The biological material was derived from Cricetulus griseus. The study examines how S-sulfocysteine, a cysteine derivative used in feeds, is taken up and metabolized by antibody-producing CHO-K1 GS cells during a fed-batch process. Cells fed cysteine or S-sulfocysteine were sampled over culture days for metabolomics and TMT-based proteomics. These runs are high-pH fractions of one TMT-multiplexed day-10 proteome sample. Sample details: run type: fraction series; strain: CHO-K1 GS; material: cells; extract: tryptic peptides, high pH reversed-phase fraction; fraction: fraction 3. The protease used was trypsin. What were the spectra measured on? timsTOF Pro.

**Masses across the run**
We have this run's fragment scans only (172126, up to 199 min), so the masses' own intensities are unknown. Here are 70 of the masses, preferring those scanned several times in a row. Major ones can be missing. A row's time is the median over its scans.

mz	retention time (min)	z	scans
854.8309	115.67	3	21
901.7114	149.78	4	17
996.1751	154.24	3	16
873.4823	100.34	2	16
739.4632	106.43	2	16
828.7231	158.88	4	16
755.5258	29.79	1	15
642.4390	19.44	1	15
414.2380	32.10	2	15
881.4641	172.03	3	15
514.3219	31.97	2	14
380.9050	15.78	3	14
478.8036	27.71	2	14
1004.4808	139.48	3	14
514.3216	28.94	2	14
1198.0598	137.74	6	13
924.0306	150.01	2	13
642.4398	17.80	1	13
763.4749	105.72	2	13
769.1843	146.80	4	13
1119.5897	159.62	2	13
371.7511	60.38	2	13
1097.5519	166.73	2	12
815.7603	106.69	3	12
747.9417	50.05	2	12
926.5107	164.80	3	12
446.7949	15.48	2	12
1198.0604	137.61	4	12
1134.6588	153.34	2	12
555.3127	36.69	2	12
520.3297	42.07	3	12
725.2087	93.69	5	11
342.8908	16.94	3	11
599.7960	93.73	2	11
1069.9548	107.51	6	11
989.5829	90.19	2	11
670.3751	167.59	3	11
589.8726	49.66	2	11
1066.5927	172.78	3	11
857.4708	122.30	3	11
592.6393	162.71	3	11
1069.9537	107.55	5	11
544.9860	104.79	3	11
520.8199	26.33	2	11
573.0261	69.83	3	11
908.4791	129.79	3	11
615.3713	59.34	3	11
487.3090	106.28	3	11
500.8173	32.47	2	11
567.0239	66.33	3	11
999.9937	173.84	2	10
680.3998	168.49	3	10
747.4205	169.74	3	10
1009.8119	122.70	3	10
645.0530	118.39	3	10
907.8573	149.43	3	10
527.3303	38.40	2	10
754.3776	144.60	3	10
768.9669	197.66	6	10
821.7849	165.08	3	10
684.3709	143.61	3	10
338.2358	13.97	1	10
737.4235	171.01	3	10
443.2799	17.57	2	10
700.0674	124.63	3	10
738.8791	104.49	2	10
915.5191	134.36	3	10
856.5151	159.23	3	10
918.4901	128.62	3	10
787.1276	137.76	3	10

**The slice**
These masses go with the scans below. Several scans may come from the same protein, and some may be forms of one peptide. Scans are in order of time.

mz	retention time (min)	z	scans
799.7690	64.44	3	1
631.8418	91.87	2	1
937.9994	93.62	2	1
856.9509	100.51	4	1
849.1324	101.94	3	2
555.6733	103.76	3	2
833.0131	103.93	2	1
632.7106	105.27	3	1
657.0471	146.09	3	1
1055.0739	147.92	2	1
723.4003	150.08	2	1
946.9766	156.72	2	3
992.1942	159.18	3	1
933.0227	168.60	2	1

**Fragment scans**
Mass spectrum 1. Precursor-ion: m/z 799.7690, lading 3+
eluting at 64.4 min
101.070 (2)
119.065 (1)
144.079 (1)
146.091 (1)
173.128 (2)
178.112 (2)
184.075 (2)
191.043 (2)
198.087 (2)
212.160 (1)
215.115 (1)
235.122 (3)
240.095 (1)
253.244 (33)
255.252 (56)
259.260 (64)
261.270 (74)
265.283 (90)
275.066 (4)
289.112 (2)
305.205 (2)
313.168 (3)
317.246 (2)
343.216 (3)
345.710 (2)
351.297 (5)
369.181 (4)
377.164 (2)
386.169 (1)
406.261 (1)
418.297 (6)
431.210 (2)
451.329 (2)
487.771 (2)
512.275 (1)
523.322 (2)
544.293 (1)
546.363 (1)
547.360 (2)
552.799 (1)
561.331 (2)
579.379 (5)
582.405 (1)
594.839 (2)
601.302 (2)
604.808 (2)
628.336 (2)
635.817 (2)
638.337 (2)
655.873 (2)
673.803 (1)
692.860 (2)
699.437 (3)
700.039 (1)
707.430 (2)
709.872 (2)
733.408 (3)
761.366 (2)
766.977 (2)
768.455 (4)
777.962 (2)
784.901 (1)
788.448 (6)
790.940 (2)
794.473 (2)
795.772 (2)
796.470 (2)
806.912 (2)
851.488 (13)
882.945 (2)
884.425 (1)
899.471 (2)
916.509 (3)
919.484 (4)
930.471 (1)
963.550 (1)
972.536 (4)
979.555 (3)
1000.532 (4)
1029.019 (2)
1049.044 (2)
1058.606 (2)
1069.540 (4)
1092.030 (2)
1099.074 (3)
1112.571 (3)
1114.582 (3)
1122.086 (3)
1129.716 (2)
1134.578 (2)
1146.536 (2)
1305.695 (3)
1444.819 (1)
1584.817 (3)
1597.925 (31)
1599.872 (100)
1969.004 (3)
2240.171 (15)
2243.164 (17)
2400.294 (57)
What it could be:
#1 (tmtpro)-IQQNQTSGGSLQGSQQK(tmtpro), 0.90
Marked peaks: 101.070: Imm-Q | 345.710: y3-NH3++ | 418.297: b1 | 546.363: b2 | 579.379: y2 | 707.430: y3 | 788.448: b4 | 794.473: y4 | 851.488: y5 | 916.509: b5 | 979.555: y6 | 1000.532: b6-NH3 | 1305.695: b10

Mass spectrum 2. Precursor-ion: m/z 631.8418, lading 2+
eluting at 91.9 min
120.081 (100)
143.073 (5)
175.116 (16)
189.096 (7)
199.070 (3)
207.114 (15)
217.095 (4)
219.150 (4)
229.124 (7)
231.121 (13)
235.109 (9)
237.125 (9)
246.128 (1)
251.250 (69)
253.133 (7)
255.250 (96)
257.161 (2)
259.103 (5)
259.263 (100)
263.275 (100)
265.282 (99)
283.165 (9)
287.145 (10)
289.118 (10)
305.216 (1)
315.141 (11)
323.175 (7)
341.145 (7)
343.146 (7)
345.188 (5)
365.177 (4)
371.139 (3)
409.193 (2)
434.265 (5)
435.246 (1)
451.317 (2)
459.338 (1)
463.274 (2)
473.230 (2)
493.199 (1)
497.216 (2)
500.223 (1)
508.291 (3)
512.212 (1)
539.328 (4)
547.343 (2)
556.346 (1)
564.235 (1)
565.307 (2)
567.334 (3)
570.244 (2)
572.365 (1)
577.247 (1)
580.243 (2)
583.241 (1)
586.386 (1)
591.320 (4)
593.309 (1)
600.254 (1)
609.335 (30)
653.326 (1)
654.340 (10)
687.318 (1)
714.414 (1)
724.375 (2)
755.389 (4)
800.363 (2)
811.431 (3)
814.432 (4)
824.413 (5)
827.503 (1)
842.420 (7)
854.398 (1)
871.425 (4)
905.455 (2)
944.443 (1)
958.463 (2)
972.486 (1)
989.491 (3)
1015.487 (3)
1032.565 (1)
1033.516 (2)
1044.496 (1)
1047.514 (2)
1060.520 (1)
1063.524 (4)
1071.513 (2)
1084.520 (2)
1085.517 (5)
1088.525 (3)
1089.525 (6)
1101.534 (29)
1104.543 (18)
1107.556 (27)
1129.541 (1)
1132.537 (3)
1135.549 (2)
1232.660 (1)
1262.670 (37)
What it could be:
#1 (tmtpro)-SFDTSFVR, 0.99
Marked peaks: 120.081: Imm-F | 175.116: y1 | 257.161: y2-NH3 | 305.216: cleaved tag | 508.291: y4 | 591.320: y5-H2O | 609.335: y5 | 654.340: b3 | 755.389: b4 | 824.413: b5-H2O | 842.420: b5 | 854.398: y7-NH3 | 871.425: y7 | 989.491: b6 | 1262.670: prec

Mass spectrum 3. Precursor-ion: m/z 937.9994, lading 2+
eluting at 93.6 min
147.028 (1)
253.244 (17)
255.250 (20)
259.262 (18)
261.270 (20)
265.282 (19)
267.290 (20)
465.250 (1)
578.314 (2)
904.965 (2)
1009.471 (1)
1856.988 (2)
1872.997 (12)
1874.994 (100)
What it could be:
#1 (tmtpro)-C(cam)IMGQDGTSLGK(tmtpro), 0.60
Marked peaks: 465.250: b1 | 1009.471: b6 | 1874.994: prec

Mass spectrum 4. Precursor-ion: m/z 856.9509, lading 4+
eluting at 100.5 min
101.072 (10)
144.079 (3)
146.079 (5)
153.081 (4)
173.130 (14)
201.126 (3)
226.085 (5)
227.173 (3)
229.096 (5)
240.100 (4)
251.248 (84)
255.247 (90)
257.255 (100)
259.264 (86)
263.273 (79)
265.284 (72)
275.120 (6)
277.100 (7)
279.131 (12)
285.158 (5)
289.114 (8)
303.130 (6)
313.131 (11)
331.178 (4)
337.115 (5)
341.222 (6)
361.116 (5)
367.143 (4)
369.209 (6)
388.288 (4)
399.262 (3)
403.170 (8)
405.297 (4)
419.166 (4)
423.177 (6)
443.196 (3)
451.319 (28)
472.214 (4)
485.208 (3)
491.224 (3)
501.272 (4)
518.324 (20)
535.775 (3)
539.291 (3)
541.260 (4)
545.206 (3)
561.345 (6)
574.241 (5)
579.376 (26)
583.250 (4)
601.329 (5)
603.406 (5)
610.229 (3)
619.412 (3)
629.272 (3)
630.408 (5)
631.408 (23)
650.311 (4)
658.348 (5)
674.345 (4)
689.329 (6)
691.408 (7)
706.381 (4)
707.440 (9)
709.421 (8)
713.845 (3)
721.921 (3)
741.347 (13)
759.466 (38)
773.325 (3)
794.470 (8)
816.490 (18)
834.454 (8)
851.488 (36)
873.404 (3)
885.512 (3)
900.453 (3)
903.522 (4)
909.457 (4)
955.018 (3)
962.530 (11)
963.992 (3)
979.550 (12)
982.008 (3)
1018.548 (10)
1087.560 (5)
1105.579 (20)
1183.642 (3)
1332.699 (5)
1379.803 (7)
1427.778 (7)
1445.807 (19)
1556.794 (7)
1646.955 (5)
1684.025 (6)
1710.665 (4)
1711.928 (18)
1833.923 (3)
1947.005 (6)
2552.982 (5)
Relative to scan 1, this peptide measures about 1027.49 Da heavier. Recurring here: scan 1's y2, y3, y4, y5 and y6.
What it could be:
#1 (tmtpro)-VGGLQGSDSLNIQQNQTSGGSLQGSQQK(tmtpro), 0.99
Marked peaks: 101.072: Imm-Q | 289.114: int SGGS | 303.130: int TSGG | 451.319: y1 | 472.214: int QNQT | 518.324: b3 | 579.376: y2 | 631.408: b4 | 707.440: y3 | 759.466: b5 | 794.470: y4 | 816.490: b6 | 834.454: y5-NH3 | 851.488: y5 | 885.512: b7-H2O | 903.522: b7 | 962.530: y6-NH3 | 979.550: y6 | 1018.548: b8 | 1087.560: b9-H2O | 1105.579: b9 | 1332.699: b11 | 1427.778: b12-H2O | 1833.923: y15-H2O

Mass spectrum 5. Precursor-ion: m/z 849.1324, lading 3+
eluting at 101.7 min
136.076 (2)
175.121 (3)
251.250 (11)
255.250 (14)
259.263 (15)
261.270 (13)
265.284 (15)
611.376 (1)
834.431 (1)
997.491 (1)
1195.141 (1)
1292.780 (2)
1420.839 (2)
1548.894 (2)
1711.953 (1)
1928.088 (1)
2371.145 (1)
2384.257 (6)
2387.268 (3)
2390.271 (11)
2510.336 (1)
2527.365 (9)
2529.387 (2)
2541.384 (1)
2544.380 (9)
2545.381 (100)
What it could be:
#1 (tmtpro)-K(tmtpro)LNQEAQQYSEALASTR, 0.90
Marked peaks: 136.076: Imm-Y | 175.121: y1 | 611.376: b5++ | 834.431: y8 | 997.491: y9 | 1292.780: b6 | 1420.839: b7 | 1548.894: b8 | 1711.953: b9 | 2545.381: prec

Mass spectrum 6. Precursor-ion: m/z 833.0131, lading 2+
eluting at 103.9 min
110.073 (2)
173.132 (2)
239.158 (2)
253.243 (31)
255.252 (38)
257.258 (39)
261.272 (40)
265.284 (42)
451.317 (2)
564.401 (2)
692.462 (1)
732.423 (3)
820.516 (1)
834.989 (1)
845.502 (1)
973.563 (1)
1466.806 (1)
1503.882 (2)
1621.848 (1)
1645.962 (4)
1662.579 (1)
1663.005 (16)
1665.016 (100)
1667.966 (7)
What it could be:
#1 (tmtpro)-GQLELQQLK(tmtpro), 0.90
Marked peaks: 451.317: y1 | 564.401: y2 | 692.462: y3 | 732.423: b4 | 820.516: y4 | 845.502: b5 | 973.563: b6 | 1665.016: prec

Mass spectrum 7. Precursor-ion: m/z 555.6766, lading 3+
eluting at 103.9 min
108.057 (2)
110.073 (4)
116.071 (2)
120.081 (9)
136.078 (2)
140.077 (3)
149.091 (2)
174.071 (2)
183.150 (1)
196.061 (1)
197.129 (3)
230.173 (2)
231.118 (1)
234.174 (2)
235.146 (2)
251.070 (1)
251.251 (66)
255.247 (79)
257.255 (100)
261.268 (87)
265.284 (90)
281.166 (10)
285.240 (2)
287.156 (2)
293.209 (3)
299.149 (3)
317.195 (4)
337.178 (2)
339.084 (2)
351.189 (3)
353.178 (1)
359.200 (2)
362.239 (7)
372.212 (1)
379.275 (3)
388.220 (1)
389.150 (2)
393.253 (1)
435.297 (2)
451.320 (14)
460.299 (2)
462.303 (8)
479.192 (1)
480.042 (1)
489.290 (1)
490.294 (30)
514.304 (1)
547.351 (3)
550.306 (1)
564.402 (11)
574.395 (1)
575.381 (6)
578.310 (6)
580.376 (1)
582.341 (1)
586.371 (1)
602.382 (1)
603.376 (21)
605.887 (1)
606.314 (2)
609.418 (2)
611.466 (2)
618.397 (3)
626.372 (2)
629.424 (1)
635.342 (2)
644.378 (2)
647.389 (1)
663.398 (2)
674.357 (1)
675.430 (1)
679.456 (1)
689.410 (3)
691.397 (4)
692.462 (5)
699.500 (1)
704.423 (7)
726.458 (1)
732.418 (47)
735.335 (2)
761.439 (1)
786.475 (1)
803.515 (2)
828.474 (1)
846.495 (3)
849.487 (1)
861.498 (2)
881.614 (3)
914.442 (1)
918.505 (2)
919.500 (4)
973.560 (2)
The same neutral mass as scan 6, in a different charge state and at about the same time. The peaks in common include scan 6's b4, b6, y1, y2 and y3.
What it could be:
#1 (tmtpro)-GQLELQQLK(tmtpro), 0.99
Marked peaks: 362.239: b1 | 451.320: y1 | 462.303: a2 | 490.294: b2 | 564.402: y2 | 575.381: a3 | 603.376: b3 | 675.430: y3-NH3 | 692.462: y3 | 704.423: a4 | 732.418: b4 | 828.474: b5-NH3 | 973.560: b6

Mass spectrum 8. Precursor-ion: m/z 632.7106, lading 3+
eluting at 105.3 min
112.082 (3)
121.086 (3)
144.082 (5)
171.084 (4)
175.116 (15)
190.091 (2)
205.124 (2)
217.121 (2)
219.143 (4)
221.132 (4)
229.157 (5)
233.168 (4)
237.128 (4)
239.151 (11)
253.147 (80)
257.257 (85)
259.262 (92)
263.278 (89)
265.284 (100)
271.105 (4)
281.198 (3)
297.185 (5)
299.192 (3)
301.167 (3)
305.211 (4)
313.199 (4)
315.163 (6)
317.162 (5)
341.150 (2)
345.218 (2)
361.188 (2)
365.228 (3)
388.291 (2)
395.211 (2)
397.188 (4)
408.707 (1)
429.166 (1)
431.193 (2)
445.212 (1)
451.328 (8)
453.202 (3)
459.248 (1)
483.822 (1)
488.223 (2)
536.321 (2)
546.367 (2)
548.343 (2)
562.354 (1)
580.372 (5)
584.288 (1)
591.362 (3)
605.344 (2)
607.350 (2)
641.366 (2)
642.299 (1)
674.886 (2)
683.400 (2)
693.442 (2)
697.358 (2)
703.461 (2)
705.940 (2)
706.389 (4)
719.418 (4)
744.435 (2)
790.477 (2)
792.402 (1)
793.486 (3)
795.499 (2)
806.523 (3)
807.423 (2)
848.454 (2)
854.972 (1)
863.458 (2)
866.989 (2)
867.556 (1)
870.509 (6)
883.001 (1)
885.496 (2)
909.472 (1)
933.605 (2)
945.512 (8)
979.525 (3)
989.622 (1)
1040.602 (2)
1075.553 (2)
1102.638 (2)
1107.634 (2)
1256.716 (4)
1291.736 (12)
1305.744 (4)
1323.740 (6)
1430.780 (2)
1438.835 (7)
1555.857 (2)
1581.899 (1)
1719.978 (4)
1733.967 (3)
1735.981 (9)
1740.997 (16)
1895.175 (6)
What it could be:
#1 (tmtpro)-DVK(tmtpro)PENFLIGR, 0.90
Marked peaks: 175.116: y1 | 305.211: cleaved tag | 345.218: y3 | 719.418: y6 | 848.454: y7 | 933.605: b3-H2O | 945.512: y8 | 1291.736: b6 | 1438.835: b7

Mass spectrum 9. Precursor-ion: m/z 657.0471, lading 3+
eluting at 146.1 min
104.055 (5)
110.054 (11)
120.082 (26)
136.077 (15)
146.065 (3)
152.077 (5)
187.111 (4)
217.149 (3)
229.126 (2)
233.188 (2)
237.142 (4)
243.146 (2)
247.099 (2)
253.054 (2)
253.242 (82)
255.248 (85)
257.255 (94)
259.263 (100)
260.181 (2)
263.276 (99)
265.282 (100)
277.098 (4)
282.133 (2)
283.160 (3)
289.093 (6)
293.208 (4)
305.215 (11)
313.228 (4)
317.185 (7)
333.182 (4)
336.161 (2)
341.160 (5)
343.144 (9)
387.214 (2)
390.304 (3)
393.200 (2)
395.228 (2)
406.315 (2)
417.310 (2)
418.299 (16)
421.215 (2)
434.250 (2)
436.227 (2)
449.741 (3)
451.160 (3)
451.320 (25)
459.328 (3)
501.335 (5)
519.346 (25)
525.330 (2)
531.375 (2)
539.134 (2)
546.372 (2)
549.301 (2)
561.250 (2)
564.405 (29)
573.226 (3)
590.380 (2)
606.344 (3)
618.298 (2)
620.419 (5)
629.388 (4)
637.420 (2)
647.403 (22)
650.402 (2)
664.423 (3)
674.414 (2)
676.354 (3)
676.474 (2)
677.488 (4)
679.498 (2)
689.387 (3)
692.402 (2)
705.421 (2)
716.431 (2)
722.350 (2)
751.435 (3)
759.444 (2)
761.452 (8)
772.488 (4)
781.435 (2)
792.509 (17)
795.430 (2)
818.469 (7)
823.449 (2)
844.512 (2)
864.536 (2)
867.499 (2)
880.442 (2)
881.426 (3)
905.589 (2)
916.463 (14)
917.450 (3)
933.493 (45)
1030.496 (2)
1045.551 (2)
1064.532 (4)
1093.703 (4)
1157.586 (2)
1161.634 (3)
What it could be:
#1 (tmtpro)-LTQNGDMLDLLK(tmtpro), 0.99
Marked peaks: 104.055: Imm-M | 305.215: cleaved tag | 390.304: a1 | 418.299: b1 | 451.320: y1 | 501.335: b2-H2O | 519.346: b2 | 564.405: y2 | 629.388: b3-H2O | 647.403: b3 | 677.488: y3 | 761.452: b4 | 792.509: y4 | 818.469: b5 | 905.589: y5 | 916.463: b6-NH3 | 933.493: b6 | 1064.532: b7

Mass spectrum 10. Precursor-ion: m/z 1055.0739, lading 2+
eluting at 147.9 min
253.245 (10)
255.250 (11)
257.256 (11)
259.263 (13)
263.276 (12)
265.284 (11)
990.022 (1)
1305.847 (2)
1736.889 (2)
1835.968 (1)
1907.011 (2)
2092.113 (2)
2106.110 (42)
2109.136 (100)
What it could be:
#1 (tmtpro)-NGNWPIPGDRIPDVAAL, 0.60
Marked peaks: 1736.889: b13 | 1835.968: b14 | 1907.011: b15 | 2109.136: prec

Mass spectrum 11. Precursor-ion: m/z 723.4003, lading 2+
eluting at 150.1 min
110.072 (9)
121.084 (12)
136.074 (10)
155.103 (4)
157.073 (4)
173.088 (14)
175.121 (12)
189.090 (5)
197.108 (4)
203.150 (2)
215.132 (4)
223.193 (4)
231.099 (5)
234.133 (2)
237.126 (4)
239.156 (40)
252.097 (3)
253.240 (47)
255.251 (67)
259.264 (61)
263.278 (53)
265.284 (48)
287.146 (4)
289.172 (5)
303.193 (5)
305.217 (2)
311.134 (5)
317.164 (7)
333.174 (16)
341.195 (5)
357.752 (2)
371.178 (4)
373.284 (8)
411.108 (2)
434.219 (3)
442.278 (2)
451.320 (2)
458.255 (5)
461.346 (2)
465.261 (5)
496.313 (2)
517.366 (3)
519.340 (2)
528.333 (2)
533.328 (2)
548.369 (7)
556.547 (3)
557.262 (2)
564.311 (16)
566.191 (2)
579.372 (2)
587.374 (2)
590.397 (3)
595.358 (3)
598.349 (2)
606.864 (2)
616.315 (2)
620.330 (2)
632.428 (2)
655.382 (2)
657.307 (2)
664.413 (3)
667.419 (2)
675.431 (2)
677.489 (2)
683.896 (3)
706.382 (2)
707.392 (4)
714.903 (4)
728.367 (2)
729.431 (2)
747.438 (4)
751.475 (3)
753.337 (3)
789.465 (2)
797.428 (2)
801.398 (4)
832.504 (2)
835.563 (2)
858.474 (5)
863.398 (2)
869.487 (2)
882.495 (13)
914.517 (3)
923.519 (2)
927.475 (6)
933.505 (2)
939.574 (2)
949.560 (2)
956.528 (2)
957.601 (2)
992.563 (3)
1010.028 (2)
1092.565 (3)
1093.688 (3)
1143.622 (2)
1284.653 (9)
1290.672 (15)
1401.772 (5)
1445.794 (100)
What it could be:
#1 (tmtpro)-TLFTDLFER, 0.80
Marked peaks: 175.121: y1 | 305.217: cleaved tag | 519.340: b2 | 564.311: y4 | 714.903: prec-NH3++ | 882.495: b5 | 927.475: y7

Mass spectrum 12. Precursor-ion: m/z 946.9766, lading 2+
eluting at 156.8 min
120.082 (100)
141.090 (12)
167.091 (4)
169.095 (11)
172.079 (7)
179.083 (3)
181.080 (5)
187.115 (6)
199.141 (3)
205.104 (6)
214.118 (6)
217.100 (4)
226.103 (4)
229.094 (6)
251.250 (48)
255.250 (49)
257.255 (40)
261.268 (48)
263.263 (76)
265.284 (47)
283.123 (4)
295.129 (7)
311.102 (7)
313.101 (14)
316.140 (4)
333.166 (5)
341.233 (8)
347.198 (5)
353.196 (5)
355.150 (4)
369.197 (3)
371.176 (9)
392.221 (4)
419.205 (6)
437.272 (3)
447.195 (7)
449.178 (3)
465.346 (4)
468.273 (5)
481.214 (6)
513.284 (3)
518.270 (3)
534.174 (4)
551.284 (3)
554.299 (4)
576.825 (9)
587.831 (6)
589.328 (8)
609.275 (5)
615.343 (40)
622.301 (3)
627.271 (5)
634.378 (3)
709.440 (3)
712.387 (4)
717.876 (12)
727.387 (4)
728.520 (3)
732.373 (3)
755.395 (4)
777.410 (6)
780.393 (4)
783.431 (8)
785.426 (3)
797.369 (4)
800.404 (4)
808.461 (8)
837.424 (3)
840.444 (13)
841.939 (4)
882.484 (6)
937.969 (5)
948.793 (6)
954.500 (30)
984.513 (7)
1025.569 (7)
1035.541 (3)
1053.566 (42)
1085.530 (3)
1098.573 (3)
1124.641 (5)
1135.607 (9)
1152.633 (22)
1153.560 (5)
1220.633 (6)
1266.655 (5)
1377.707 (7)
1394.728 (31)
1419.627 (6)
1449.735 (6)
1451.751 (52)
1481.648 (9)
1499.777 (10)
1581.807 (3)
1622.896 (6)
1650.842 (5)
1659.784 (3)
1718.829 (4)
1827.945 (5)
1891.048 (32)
What it could be:
#1 (tmtpro)-YFPAGNVVNQGFFE, 0.99
Marked peaks: 120.082: Imm-F | 295.129: y2 | 447.195: int NQGF | 468.273: b1 | 481.214: y4-H2O | 609.275: y5-H2O | 615.343: b2 | 627.271: y5 | 712.387: b3 | 783.431: b4 | 840.444: b5 | 937.969: prec-H2O++ | 954.500: b6 | 1025.569: a7 | 1035.541: b7-H2O | 1053.566: b7 | 1124.641: a8 | 1135.607: b8-NH3 | 1152.633: b8 | 1266.655: b9 | 1377.707: b10-NH3 | 1394.728: b10 | 1451.751: b11 | 1581.807: b12-NH3

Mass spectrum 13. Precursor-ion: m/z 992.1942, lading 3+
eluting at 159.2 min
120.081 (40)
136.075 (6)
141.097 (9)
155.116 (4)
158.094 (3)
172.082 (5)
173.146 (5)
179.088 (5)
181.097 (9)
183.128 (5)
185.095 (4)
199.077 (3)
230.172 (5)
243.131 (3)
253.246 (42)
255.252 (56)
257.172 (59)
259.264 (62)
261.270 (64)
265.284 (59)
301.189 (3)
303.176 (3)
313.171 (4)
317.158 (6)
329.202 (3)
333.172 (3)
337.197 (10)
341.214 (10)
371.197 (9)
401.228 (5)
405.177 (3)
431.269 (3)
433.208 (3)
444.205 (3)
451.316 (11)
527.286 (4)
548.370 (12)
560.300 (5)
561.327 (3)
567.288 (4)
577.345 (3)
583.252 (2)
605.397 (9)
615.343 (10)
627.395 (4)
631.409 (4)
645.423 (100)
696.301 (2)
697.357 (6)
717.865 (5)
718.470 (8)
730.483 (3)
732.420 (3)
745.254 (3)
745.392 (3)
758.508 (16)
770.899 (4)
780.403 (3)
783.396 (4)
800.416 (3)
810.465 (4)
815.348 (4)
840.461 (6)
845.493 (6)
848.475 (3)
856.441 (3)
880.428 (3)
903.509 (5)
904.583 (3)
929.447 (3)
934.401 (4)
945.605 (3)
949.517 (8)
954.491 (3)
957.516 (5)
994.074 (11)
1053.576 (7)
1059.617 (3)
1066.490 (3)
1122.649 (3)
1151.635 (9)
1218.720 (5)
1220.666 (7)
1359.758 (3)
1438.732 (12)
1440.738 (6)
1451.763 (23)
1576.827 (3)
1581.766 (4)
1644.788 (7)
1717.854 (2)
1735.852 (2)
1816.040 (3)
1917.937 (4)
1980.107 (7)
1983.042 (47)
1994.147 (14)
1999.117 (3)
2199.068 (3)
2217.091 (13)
Compared with scan 12, this peptide measures about 1081.62 Da heavier. Shared peaks include scan 12's b2, b5, b6, b7 and b11.
What it could be:
#1 (tmtpro)-YFPAGNVVNQGFFEENVLPPK(tmtpro), 0.90
Marked peaks: 120.081: Imm-F | 136.075: Imm-Y | 451.316: y1 | 548.370: y2 | 615.343: b2 | 645.423: y3 | 758.508: y4 | 840.461: b5 | 954.491: b6 | 1053.576: b7 | 1359.758: y9-NH3 | 1451.763: b11 | 2199.068: b17-H2O | 2217.091: b17

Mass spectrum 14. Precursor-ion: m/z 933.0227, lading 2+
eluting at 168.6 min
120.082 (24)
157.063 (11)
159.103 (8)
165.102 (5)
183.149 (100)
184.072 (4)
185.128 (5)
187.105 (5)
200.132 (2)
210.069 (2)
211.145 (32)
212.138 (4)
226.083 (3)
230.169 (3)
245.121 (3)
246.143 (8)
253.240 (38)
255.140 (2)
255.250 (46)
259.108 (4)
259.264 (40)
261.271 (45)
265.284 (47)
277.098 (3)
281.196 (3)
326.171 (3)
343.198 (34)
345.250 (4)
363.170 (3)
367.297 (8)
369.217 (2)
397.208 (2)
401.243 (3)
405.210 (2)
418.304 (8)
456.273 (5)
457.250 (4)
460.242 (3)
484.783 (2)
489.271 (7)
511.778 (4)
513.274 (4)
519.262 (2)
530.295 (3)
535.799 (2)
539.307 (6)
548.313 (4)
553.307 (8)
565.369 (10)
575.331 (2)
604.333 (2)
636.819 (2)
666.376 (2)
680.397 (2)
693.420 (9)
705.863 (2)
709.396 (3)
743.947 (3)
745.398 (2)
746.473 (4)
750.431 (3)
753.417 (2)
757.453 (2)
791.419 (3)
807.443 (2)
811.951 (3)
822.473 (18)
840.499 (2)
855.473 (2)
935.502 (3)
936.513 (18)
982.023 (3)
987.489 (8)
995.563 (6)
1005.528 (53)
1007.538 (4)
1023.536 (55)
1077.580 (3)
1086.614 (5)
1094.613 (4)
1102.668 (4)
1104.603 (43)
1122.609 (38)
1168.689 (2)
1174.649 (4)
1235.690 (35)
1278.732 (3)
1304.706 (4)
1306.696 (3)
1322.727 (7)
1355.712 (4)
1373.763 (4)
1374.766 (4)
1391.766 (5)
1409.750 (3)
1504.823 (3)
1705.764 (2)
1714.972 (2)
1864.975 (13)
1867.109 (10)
What it could be:
#1 (tmtpro)-LFQENSVLSSLPLN, 0.99
Marked peaks: 120.082: Imm-F | 246.143: y2 | 326.171: y3-NH3 | 343.198: y3 | 418.304: b1 | 456.273: y4 | 565.369: b2 | 693.420: b3 | 822.473: b4 | 936.513: b5 | 1005.528: b6-H2O | 1023.536: b6 | 1094.613: a7 | 1104.603: b7-H2O | 1122.609: b7 | 1235.690: b8 | 1304.706: b9-H2O | 1322.727: b9 | 1391.766: b10-H2O | 1409.750: b10 | 1504.823: b11-H2O | 1714.972: b13-H2O

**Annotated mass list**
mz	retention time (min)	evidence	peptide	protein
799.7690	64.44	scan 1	(tmtpro)-IQQNQTSGGSLQGSQQK(tmtpro)	Sp1
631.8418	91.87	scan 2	(tmtpro)-SFDTSFVR	Atp6ap2
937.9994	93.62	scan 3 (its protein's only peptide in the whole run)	(tmtpro)-C(cam)IMGQDGTSLGK(tmtpro) (uncertain)	SPTLC2, if the peptide is right (rests on one peptide)
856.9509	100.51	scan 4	(tmtpro)-VGGLQGSDSLNIQQNQTSGGSLQGSQQK(tmtpro)	Sp1
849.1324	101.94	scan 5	(tmtpro)-K(tmtpro)LNQEAQQYSEALASTR	Golgi-associated plant pathogenesis-related protein 1 (A0A061IBY9)
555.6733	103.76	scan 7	(tmtpro)-GQLELQQLK(tmtpro)	Bcar1
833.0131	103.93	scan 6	(tmtpro)-GQLELQQLK(tmtpro)	Bcar1
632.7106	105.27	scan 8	(tmtpro)-DVK(tmtpro)PENFLIGR	Csnk1g1
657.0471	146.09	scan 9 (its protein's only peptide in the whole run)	(tmtpro)-LTQNGDMLDLLK(tmtpro)	Dedicator of cytokinesis protein 4 (A0A8C2N3E3) (rests on one peptide)
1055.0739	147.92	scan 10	(tmtpro)-NGNWPIPGDRIPDVAAL (uncertain)	Atp6ap2, if the peptide is right
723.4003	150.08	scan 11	(tmtpro)-TLFTDLFER (uncertain)	Csnk1g1, if the peptide is right
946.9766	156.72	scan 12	(tmtpro)-YFPAGNVVNQGFFE	Golgi-associated plant pathogenesis-related protein 1 (A0A061IBY9)
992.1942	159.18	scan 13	(tmtpro)-YFPAGNVVNQGFFEENVLPPK(tmtpro)	Golgi-associated plant pathogenesis-related protein 1 (A0A061IBY9)
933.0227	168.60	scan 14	(tmtpro)-LFQENSVLSSLPLN	Atp6ap2

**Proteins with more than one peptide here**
- Scans 1 and 4: 2 peptides of Trans-acting transcription factor 1 (Sp1, A0A8C2M1R8). These scans cover residues 360-387 of its 785 residues.
- Scans 2 and 14: 2 peptides of Renin receptor (Atp6ap2, A0A9J7JZI9). These scans cover residues 159-172 and 277-284 of its 358 residues. Scan 10 may belong here too.
- Scans 5, 12 and 13: 3 peptides of Golgi-associated plant pathogenesis-related protein 1 (H671_2g7362, A0A061IBY9). These scans cover residues 61-77 and 160-180 of its 181 residues.